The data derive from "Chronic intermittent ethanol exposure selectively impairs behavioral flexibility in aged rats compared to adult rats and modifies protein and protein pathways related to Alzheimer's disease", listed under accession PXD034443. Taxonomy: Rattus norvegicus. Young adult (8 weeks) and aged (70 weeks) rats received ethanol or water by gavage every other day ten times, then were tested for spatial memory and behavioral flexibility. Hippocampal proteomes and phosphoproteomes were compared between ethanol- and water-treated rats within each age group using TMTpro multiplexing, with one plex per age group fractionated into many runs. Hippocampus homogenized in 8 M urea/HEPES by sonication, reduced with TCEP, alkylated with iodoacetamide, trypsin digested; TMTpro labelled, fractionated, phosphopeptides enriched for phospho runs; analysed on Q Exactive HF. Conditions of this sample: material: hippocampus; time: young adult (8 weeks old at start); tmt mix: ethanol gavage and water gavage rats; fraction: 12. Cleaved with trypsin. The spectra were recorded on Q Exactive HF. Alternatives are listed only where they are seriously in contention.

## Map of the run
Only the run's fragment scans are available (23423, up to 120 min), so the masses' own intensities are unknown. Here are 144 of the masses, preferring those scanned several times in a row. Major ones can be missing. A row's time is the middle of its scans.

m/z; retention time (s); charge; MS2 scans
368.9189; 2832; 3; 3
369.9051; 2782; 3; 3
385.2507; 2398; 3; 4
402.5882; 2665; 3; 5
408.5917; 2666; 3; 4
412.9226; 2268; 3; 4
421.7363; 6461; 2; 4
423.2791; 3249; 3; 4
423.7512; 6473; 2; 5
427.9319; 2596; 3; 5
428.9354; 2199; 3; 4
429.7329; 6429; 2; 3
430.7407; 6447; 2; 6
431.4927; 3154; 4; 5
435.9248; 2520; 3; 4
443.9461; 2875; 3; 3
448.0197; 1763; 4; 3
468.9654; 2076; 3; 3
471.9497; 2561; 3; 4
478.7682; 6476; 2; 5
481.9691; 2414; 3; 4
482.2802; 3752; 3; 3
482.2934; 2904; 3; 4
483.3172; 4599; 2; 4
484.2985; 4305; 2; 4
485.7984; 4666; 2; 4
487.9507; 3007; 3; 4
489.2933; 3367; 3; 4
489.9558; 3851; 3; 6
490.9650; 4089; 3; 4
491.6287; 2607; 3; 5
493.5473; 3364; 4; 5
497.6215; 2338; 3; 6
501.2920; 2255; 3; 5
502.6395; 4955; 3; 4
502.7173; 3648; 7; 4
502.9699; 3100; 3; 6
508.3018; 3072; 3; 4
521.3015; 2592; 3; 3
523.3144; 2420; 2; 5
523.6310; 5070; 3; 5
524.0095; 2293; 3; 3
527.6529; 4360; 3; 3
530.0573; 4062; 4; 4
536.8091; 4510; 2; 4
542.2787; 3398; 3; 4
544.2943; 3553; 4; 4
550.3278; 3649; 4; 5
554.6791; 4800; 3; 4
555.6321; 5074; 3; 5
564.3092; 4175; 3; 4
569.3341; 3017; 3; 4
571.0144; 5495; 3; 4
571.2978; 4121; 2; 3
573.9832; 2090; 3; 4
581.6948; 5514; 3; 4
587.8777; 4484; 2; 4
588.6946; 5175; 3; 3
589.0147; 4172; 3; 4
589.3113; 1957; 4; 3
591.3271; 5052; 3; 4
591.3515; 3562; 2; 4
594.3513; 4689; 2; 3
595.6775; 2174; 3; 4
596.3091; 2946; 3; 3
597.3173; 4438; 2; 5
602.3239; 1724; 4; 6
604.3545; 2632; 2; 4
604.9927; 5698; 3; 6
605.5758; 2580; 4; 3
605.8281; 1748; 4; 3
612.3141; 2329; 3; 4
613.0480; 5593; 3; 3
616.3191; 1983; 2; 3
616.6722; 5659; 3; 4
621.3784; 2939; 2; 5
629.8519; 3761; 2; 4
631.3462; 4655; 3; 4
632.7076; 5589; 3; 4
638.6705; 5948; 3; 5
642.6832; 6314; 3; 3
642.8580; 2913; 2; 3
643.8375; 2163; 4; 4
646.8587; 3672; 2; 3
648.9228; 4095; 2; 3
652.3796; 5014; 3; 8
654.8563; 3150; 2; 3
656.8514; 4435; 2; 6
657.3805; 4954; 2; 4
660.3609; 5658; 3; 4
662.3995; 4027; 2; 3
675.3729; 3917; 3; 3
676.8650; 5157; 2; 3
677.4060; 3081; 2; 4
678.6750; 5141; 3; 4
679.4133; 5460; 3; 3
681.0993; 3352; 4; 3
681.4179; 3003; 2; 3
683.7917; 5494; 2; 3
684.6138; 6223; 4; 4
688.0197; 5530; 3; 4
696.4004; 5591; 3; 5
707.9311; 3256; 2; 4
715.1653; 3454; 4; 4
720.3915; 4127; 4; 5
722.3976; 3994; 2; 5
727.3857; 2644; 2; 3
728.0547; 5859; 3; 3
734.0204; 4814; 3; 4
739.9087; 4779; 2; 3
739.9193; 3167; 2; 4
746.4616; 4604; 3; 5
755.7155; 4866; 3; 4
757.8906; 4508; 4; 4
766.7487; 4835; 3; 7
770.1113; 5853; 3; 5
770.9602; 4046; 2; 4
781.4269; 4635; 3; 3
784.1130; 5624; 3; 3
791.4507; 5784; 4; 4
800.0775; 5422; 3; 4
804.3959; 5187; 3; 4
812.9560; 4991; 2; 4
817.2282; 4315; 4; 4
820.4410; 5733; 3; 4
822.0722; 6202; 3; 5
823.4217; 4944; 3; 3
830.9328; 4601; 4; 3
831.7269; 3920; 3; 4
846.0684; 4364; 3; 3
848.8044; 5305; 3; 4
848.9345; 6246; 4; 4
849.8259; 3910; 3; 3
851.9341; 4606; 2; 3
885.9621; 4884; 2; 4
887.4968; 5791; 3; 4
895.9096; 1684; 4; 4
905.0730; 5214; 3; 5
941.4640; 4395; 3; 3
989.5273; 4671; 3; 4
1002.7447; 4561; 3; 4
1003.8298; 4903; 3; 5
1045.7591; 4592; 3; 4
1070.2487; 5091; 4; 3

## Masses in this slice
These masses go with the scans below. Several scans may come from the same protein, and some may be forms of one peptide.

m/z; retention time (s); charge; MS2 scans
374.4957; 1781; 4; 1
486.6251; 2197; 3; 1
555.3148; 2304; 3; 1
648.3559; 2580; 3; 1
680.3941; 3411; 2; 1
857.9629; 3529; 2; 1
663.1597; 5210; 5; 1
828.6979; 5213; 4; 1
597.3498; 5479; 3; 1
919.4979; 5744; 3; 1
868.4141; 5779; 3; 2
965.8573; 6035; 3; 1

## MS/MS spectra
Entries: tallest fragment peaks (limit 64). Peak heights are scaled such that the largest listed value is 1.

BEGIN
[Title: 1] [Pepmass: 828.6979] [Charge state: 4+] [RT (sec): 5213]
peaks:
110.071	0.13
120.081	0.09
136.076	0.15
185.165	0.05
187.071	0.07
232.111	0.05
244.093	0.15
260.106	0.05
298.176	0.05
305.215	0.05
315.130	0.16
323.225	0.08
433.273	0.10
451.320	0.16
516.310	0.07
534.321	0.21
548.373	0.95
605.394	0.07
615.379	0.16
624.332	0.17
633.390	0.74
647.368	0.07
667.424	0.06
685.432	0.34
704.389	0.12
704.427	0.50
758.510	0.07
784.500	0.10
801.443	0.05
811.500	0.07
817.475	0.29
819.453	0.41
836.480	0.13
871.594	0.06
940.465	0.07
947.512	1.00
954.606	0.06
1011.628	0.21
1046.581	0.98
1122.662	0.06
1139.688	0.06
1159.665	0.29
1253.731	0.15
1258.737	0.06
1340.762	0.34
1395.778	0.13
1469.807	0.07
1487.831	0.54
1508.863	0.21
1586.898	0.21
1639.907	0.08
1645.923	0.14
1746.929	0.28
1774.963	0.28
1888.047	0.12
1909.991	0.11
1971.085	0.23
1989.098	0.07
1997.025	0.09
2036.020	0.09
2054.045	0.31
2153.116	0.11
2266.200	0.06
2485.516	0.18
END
Peak identities: 451.32 y1 +K(tmtpro), 548.37 y2 +P, 685.43 y3 +H, 784.50 y4 +V, 954.61 y6 +GL, 1011.63 y7 +G, 1139.69 y8 +Q, 1253.73 y9 +N, 1340.76 y10 +S, 1487.83 y11 +F, 1586.90 y12 +V, 1746.93 y13 +C(cam), 1909.99 y14 +Y, 1997.03 y15 +S, 2054.05 y16 +G, 2153.12 y17 +V, 2266.20 y18 +L, 433.27 b1 +(tmtpro)-Q, 534.32 b2 +T, 633.39 b3 +V, 704.43 b4 +A, 819.45 b5 +D, 947.51 b6 +Q, 1046.58 b7 +V, 1159.67 b8 +L, 1258.74 b9 +V, 667.42 y3-H2O, 1122.66 y8-NH3, 1469.81 y11-H2O, 2036.02 y16-H2O, 516.31 b2-H2O, 615.38 b3-H2O, 801.44 b5-H2O, 605.39 a3, 187.07 internal AD, 232.11 internal C(cam)V-CO, 244.09 internal DQ, 260.11 internal C(cam)V, 315.13 internal ADQ, 110.07 imm(H), 120.08 imm(F), 136.08 imm(Y), 305.22 whole tag
Likeliest peptide: (tmtpro)-QTVADQVLVGSYC(cam)VFSNQGGLVHPK(tmtpro)
Probability correct: 99%
Alternative assignments: nothing close
Source protein: Eukaryotic translation initiation factor 6 (Eif6, Q3KRD8)

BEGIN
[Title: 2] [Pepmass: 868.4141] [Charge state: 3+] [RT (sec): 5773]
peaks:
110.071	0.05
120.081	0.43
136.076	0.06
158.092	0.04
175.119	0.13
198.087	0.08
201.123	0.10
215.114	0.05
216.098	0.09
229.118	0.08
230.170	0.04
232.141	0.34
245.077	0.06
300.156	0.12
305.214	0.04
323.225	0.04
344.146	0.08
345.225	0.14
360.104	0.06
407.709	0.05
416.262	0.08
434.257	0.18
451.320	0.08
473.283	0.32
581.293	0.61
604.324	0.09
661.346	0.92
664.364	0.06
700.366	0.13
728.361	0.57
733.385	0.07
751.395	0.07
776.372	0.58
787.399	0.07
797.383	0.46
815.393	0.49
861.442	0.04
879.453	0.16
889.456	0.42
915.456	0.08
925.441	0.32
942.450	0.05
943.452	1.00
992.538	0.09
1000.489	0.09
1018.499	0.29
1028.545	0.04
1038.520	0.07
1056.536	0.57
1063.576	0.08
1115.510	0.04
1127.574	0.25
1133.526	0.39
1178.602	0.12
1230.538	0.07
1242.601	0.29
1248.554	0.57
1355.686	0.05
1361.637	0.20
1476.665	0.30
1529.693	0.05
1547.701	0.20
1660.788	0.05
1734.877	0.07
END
Peak identities: 175.12 y1 +R, 232.14 y2 +G, 345.23 y3 +I, 416.26 y4 +A, 473.28 y5 +G, 604.32 y6 +M, 661.35 y7 +G, 776.37 y8 +D, 889.46 y9 +L, 1018.50 y10 +E, 1133.53 y11 +D, 1248.55 y12 +D, 1361.64 y13 +L, 1476.67 y14 +D, 1547.70 y15 +A, 1660.79 y16 +L, 434.26 b1 +(tmtpro)-E, 581.29 b2 +M(ox), 728.36 b3 +F, 815.39 b4 +S, 943.45 b5 +Q, 1056.54 b6 +L, 1127.57 b7 +A, 1242.60 b8 +D, 1355.69 b9 +L, 158.09 y1-NH3, 215.11 y2-NH3, 1000.49 y10-H2O, 1115.51 y11-H2O, 1230.54 y12-H2O, 1529.69 y15-H2O, 664.36 b3-CH4SO, 751.40 b4-CH4SO, 797.38 b4-H2O, 879.45 b5-CH4SO, 925.44 b5-H2O, 992.54 b6-CH4SO, 1038.52 b6-H2O, 1063.58 b7-CH4SO, 1178.60 b8-CH4SO, 700.37 a3, 787.40 a4, 915.46 a5, 1028.55 a6, 198.09 internal SQ-H2O, 201.12 internal DL-CO, 216.10 internal SQ, 229.12 internal DL, 245.08 internal DE, 300.16 internal LAD, 344.15 internal DLD, 360.10 internal DDE, 120.08 imm(F), 305.21 whole tag
Likeliest peptide: (tmtpro)-EM(ox)FSQLADLDDELDGMGAIGR
Probability correct: 99%
Alternative assignments: nothing close
Source protein: Microtubule-actin cross-linking factor 1 (Macf1, D3ZHV2)

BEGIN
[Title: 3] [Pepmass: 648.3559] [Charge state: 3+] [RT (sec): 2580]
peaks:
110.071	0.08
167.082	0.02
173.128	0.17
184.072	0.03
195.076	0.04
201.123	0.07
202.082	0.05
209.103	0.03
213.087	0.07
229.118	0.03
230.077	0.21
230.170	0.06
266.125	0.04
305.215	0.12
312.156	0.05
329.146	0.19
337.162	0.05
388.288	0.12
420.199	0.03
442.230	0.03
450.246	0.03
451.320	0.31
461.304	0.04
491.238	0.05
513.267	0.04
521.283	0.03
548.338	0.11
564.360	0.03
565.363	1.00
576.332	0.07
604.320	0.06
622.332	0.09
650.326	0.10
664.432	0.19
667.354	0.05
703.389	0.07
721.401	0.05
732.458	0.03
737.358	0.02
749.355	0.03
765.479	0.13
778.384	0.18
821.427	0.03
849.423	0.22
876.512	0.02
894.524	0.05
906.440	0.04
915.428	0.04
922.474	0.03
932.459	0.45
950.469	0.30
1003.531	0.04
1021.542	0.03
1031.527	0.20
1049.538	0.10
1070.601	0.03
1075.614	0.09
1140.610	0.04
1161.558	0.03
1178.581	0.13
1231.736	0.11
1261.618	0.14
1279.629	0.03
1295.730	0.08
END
Peak identities: 451.32 y1 +K(tmtpro), 565.36 y2 +N, 664.43 y3 +V, 765.48 y4 +T, 894.52 y5 +E, 230.08 b2 +ND, 329.15 b3 +V, 442.23 b4 +L, 513.27 b5 +A, 650.33 b6 +H, 778.38 b7 +Q, 849.42 b8 +A, 950.47 b9 +T, 1049.54 b10 +V, 1178.58 b11 +E, 1279.63 b12 +T, 548.34 y2-NH3, 876.51 y5-H2O, 932.46 b9-H2O, 1031.53 b10-H2O, 1161.56 b11-NH3, 1261.62 b12-H2O, 202.08 a2, 622.33 a6, 821.43 a8, 922.47 a9, 1021.54 a10, 173.13 internal TV-CO, 201.12 internal TV, 209.10 internal AH, 229.12 internal VE, 266.13 internal HQ, 337.16 internal AHQ, 450.25 internal LAHQ, 110.07 imm(H), 305.22 whole tag
Likeliest peptide: NDVLAHQATVETVNK(tmtpro)
Probability correct: 99%
Alternative assignments: nothing close
Source protein: Microtubule-actin cross-linking factor 1 (Macf1, D3ZHV2)

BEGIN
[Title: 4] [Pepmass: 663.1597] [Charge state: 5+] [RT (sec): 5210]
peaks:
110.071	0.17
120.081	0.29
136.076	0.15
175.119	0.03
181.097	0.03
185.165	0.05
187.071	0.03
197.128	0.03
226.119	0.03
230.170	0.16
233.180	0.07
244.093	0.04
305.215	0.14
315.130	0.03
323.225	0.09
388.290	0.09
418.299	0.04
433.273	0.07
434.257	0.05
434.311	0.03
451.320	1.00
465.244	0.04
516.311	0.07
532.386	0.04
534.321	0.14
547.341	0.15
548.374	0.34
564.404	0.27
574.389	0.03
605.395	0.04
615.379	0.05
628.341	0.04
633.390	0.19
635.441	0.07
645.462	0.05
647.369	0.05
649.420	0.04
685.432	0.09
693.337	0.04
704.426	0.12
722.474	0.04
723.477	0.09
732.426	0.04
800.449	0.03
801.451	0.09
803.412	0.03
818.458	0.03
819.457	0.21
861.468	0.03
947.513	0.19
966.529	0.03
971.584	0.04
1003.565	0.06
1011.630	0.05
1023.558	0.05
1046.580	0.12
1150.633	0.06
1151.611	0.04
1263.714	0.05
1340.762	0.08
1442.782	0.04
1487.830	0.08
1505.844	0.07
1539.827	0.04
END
The same neutral mass as scan 1, in a different charge state and at about the same time. The peaks in common include scan 1's b6, b7, y1, y2, y3, y7, y10 and y11.
Peak identities: 451.32 y1 +K(tmtpro), 548.37 y2 +P, 685.43 y3 +H, 1011.63 y7, 1340.76 y10 +SNQ, 1487.83 y11 +F, 433.27 b1 +(tmtpro)-Q, 534.32 b2 +T, 633.39 b3 +V, 704.43 b4 +A, 819.46 b5 +D, 947.51 b6 +Q, 1046.58 b7 +V, 516.31 b2-H2O, 615.38 b3-H2O, 801.45 b5-H2O, 605.40 a3, 187.07 internal AD, 244.09 internal DQ, 315.13 internal ADQ, 110.07 imm(H), 120.08 imm(F), 136.08 imm(Y), 305.22 whole tag
Likeliest peptide: (tmtpro)-QTVADQVLVGSYC(cam)VFSNQGGLVHPK(tmtpro)
Probability correct: 99%
Alternative assignments: nothing close
Source protein: Eukaryotic translation initiation factor 6 (Eif6, Q3KRD8)

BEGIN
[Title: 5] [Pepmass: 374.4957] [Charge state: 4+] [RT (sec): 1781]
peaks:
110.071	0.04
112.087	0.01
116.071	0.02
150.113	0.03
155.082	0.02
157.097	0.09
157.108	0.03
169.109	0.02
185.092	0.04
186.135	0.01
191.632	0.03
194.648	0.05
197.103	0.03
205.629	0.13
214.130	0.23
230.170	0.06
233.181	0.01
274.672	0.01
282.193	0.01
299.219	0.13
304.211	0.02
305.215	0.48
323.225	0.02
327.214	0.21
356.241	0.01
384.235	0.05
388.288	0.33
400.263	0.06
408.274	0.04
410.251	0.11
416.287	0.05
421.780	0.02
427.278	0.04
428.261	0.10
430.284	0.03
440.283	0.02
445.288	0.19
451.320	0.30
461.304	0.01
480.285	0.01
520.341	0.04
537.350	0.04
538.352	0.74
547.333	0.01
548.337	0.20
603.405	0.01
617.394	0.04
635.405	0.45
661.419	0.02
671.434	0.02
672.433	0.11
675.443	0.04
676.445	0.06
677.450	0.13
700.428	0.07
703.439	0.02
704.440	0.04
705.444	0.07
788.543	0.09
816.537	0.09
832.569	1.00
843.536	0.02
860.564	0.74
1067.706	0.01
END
Peak identities: 451.32 y1 +K(tmtpro), 538.35 y2 +S, 635.41 y3 +P, 1067.71 y4 +K(tmtpro), 214.13 b2 +RG, 327.21 b3 +L, 428.26 b4 +T, 860.56 b5 +K(tmtpro), 520.34 y2-H2O, 617.39 y3-H2O, 661.42 y7-NH3 2+, 197.10 b2-NH3, 410.25 b4-H2O, 205.63 b4-H2O 2+, 843.54 b5-NH3, 421.78 b5-H2O 2+, 186.14 a2, 299.22 a3, 832.57 a5, 157.10 internal PS-CO, 185.09 internal PS, 112.09 imm(R-NH3), 305.22 whole tag
Likeliest peptide: RGLTK(tmtpro)PSK(tmtpro)
Probability correct: 99%
Alternative assignments: nothing close
Source protein: Microtubule-actin cross-linking factor 1 (Macf1, D3ZHV2)

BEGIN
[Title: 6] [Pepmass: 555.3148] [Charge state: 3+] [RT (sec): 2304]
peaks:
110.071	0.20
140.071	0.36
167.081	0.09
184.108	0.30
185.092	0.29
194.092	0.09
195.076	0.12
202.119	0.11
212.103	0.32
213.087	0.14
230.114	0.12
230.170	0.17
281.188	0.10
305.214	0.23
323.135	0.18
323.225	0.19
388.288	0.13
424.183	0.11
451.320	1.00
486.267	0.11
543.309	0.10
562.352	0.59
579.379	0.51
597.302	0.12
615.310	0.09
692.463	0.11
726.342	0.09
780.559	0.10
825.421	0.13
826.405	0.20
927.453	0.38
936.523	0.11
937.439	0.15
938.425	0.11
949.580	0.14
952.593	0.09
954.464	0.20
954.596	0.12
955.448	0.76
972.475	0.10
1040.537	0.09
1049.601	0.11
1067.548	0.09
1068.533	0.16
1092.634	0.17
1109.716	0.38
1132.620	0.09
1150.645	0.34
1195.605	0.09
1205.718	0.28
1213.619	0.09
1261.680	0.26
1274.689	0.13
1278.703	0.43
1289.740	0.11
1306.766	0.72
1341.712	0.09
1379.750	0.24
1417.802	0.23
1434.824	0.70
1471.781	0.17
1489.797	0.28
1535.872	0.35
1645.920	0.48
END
Peak identities: 451.32 y1 +K(tmtpro), 579.38 y2 +Q, 692.46 y3 +L, 1092.63 y6 +RDE, 1205.72 y7 +L, 1306.77 y8 +T, 1434.82 y9 +Q, 1535.87 y10 +T, 230.11 b2 +QT, 972.48 b8, 1213.62 b10 +LQ, 562.35 y2-NH3, 1289.74 y8-NH3, 1417.80 y9-NH3, 212.10 b2-H2O, 213.09 b2-NH3, 825.42 b7-H2O, 826.41 b7-NH3, 954.46 b8-H2O, 955.45 b8-NH3, 1067.55 b9-H2O, 1068.53 b9-NH3, 1195.61 b10-H2O, 202.12 a2, 486.27 internal TLRD, 305.21 whole tag
Likeliest peptide: QTQTLRDELQK(tmtpro)
Probability correct: 99%
Alternative assignments: nothing close
Source protein: Microtubule-actin cross-linking factor 1 (Macf1, D3ZHV2)

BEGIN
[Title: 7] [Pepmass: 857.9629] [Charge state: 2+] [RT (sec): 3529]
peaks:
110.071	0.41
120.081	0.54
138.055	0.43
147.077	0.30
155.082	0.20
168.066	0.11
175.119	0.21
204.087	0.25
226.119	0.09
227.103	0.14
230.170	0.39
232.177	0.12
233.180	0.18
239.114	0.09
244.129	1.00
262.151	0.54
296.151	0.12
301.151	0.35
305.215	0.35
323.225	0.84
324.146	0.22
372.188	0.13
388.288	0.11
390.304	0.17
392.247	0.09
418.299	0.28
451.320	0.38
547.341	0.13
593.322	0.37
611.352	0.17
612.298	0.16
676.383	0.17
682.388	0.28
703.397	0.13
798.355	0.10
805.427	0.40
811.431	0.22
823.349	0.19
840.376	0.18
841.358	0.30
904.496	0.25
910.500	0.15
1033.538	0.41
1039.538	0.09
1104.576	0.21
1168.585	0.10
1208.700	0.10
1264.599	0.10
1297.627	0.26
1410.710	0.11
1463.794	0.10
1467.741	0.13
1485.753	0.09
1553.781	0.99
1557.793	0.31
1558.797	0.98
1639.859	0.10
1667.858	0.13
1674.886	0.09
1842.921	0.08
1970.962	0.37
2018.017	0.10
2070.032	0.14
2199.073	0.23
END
Peak identities: 451.32 y1 +K(tmtpro), 611.35 y2 +C(cam), 682.39 y3 +A, 811.43 y4 +E, 910.50 y5 +V, 1039.54 y6 +E, 1168.59 y7 +E, 1297.63 y8 +E, 418.30 b1 +(tmtpro)-I, 547.34 b2 +E, 676.38 b3 +E, 805.43 b4 +E, 904.50 b5 +V, 1033.54 b6 +E, 1104.58 b7 +A, 1264.60 b8 +C(cam), 390.30 a1, 305.22 whole tag
Likeliest peptide: (tmtpro)-IEEEVEAC(cam)K(tmtpro)
Probability correct: 99%
Alternative assignments: nothing close
Source protein: Microtubule-actin cross-linking factor 1 (Macf1, D3ZHV2)

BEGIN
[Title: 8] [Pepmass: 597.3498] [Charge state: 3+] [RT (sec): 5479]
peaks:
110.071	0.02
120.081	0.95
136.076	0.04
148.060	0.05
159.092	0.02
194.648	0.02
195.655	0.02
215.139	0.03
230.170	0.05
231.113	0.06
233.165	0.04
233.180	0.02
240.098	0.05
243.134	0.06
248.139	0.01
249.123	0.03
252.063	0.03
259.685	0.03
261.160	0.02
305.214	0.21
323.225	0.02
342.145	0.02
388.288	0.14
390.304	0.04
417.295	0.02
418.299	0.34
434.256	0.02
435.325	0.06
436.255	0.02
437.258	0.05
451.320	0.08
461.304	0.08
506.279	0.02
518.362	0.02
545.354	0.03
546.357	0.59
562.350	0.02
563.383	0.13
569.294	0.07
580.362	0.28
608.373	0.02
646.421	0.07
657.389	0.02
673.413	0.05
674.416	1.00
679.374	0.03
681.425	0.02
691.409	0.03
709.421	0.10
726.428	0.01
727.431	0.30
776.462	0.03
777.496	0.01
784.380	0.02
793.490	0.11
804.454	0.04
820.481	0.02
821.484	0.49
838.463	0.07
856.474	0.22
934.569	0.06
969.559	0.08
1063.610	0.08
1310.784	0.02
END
Peak identities: 148.06 y1 +E, 580.36 y2 +K(tmtpro), 727.43 y3 +F, 856.47 y4 +E, 969.56 y5 +L, 418.30 b1 +(tmtpro)-L, 546.36 b2 +Q, 674.42 b3 +Q, 821.48 b4 +F, 934.57 b5 +L, 1063.61 b6 +E, 562.35 y2-H2O, 709.42 y3-H2O, 838.46 y4-H2O, 657.39 b3-NH3, 804.45 b4-NH3, 390.30 a1, 518.36 a2, 646.42 a3, 793.49 a4, 215.14 internal LE-CO, 233.17 internal FL-CO, 243.13 internal LE, 261.16 internal FL, 120.08 imm(F), 305.21 whole tag
Likeliest peptide: (tmtpro)-LQQFLEFK(tmtpro)E
Probability correct: 99%
Alternative assignments: nothing close
Source protein: Nucleoporin NDC1 (Ndc1, Q6AXN4)

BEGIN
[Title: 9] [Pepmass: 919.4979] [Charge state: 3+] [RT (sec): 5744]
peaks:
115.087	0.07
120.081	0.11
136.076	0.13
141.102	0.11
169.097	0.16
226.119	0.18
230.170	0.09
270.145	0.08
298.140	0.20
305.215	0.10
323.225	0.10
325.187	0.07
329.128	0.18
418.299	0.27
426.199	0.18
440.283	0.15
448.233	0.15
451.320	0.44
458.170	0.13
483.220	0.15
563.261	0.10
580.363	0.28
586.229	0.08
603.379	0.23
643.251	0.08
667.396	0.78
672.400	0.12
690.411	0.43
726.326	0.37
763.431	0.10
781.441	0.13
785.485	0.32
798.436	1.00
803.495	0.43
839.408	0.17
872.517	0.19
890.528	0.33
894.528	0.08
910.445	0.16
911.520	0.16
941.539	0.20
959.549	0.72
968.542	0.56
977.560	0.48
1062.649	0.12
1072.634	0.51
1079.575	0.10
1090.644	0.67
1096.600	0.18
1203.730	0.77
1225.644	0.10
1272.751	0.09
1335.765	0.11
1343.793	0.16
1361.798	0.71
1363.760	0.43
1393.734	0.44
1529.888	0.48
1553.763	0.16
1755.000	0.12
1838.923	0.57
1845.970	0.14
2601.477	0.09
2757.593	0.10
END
Peak identities: 451.32 y1 +K(tmtpro), 580.36 y2 +E, 667.40 y3 +S, 798.44 y4 +M, 911.52 y5 +I, 968.54 y6 +G, 1096.60 y7 +Q, 1225.64 y8 +E, 1393.73 y10 +PA, 1553.76 y11 +C(cam), 418.30 b1 +(tmtpro)-I, 603.38 b3 +GQ, 690.41 b4 +S, 803.50 b5 +L, 890.53 b6 +S, 977.56 b7 +S, 1090.64 b8 +L, 1203.73 b9 +I, 1363.76 b10 +C(cam), 1845.97 b15, 1079.58 y7-NH3, 672.40 b4-H2O, 785.49 b5-H2O, 872.52 b6-H2O, 959.55 b7-H2O, 1072.63 b8-H2O, 1062.65 a8, 1335.77 a10, 141.10 internal PA-CO, 169.10 internal PA, 298.14 internal PAE, 329.13 internal C(cam)PA, 426.20 internal PAEQ, 458.17 internal C(cam)PAE, 483.22 internal PAEQG, 305.22 whole tag
Likeliest peptide: (tmtpro)-IGQSLSSLIC(cam)PAEQGIMSEK(tmtpro)
Probability correct: 99%
Alternative assignments: nothing close
Source protein: Microtubule-actin cross-linking factor 1 (Macf1, D3ZHV2)

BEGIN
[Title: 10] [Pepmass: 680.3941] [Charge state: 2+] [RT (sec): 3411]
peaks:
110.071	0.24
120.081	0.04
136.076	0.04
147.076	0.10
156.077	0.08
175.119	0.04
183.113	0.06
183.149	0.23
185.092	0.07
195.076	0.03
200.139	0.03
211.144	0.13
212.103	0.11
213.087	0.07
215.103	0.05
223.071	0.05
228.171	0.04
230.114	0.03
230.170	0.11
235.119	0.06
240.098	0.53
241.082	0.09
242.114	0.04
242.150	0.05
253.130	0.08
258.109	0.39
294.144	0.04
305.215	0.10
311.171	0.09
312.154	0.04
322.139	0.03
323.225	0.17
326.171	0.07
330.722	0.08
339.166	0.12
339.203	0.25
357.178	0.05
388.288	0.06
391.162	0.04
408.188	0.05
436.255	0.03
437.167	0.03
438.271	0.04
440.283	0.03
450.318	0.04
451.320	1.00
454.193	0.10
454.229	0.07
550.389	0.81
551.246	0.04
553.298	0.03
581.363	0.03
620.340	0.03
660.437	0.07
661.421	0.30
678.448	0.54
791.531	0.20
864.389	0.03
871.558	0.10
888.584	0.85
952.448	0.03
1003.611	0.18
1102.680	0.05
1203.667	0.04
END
Peak identities: 451.32 y1 +K(tmtpro), 550.39 y2 +V, 678.45 y3 +Q, 791.53 y4 +L, 888.58 y5 +P, 1003.61 y6 +D, 1102.68 y7 +V, 258.11 b2 +EQ, 357.18 b3 +V, 660.44 y3-H2O, 661.42 y3-NH3, 871.56 y5-NH3, 240.10 b2-H2O, 241.08 b2-NH3, 339.17 b3-H2O, 454.19 b4-H2O, 551.25 b5-H2O, 230.11 a2, 183.15 internal PL-CO, 185.09 internal DP-CO, 211.14 internal PL, 213.09 internal DP, 215.10 internal VD, 242.15 internal LQ, 312.15 internal VDP, 326.17 internal DPL, 339.20 internal PLQ, 438.27 internal PLQV, 454.23 internal DPLQ, 305.22 whole tag
Likeliest peptide: EQVDPLQVK(tmtpro)
Probability correct: 99%
Alternative assignments: nothing close
Source protein: Microtubule-actin cross-linking factor 1 (Macf1, D3ZHV2)

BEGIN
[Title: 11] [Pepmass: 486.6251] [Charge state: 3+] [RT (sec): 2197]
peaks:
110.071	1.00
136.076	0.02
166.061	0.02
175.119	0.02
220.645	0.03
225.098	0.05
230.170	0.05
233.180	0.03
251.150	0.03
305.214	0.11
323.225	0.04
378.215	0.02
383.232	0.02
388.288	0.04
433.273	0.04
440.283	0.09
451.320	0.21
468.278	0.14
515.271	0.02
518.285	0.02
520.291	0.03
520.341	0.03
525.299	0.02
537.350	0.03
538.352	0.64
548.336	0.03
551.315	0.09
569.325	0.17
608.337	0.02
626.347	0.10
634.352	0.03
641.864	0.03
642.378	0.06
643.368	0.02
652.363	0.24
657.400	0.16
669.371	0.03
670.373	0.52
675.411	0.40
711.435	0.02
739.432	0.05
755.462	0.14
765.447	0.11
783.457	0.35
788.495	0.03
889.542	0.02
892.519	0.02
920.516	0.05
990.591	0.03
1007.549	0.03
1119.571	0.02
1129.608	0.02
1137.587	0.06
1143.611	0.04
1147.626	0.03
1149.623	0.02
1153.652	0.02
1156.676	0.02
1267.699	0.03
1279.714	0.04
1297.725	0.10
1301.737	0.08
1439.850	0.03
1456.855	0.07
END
Peak identities: 451.32 y1 +K(tmtpro), 538.35 y2 +S, 675.41 y3 +H, 788.50 y4 +L, 889.54 y5 +T, 990.59 y6 +T, 468.28 b1 +(tmtpro)-Y, 569.33 b2 +T, 670.37 b3 +T, 783.46 b4 +L, 920.52 b5 +H, 1007.55 b6 +S, 520.34 y2-H2O, 657.40 y3-H2O, 551.32 b2-H2O, 652.36 b3-H2O, 765.45 b4-H2O, 440.28 a1, 642.38 a3, 755.46 a4, 892.52 a5, 225.10 internal HS, 251.15 internal LH, 110.07 imm(H), 136.08 imm(Y), 305.21 whole tag
Likeliest peptide: (tmtpro)-YTTLHSK(tmtpro)
Probability correct: 99%
Alternative assignments: nothing close
Source protein: Microtubule-actin cross-linking factor 1 (Macf1, D3ZHV2)

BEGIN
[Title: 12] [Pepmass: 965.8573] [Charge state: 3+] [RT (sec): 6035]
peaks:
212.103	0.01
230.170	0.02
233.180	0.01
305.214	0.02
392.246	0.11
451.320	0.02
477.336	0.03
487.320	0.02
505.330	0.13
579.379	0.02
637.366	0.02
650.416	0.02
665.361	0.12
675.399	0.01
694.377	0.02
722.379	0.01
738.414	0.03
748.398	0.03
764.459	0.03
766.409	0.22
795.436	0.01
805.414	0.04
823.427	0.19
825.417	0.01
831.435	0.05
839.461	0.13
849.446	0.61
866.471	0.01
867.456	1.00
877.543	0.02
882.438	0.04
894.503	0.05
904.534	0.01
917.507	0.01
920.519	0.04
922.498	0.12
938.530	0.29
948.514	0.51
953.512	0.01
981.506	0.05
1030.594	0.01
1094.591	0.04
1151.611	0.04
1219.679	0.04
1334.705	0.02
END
Peak identities: 451.32 y1 +K(tmtpro), 579.38 y2 +Q, 650.42 y3 +A, 764.46 y4 +N, 877.54 y5 +L, 1219.68 y8 +PNM, 1334.71 y9 +D, 694.38 b3 +(tmtpro)-ELM(ox), 825.42 b4 +M, 882.44 b5 +G, 981.51 b6 +V, 1094.59 b7 +L, 1151.61 b8 +G, 917.51 b6-CH4SO, 1030.59 b7-CH4SO, 953.51 a6, 305.21 whole tag
Likeliest peptide: (tmtpro)-ELM(ox)MGVLGPLSIDPNMLNAQK(tmtpro)
Probability correct: 85%
Alternative assignments: something else - 15%
Source protein: Microtubule-actin cross-linking factor 1 (Macf1, D3ZHV2)

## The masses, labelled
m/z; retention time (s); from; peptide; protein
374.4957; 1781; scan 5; RGLTK(tmtpro)PSK(tmtpro); Macf1
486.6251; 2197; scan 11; (tmtpro)-YTTLHSK(tmtpro); Macf1
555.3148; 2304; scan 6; QTQTLRDELQK(tmtpro); Macf1
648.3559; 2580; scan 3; NDVLAHQATVETVNK(tmtpro); Macf1
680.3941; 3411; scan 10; EQVDPLQVK(tmtpro); Macf1
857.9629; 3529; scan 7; (tmtpro)-IEEEVEAC(cam)K(tmtpro); Macf1
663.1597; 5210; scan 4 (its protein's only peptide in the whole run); (tmtpro)-QTVADQVLVGSYC(cam)VFSNQGGLVHPK(tmtpro); Eif6 (rests on one peptide)
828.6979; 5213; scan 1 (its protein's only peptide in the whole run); (tmtpro)-QTVADQVLVGSYC(cam)VFSNQGGLVHPK(tmtpro); Eif6 (rests on one peptide)
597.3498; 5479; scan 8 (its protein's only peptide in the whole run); (tmtpro)-LQQFLEFK(tmtpro)E; Ndc1 (rests on one peptide)
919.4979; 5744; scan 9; (tmtpro)-IGQSLSSLIC(cam)PAEQGIMSEK(tmtpro); Macf1
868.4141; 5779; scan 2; (tmtpro)-EM(ox)FSQLADLDDELDGMGAIGR; Macf1
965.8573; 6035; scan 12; (tmtpro)-ELM(ox)MGVLGPLSIDPNMLNAQK(tmtpro); Macf1

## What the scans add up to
- Scans 2, 3, 5, 6, 7, 9, 10, 11 and 12: 9 peptides of Microtubule-actin cross-linking factor 1 (Macf1, D3ZHV2). These scans cover residues 1018-1026, 1809-1819, 1913-1919, 2530-2550, 3068-3088, 3215-3223, 3449-3468, 4313-4327 and 5403-5410 of its 5430 residues.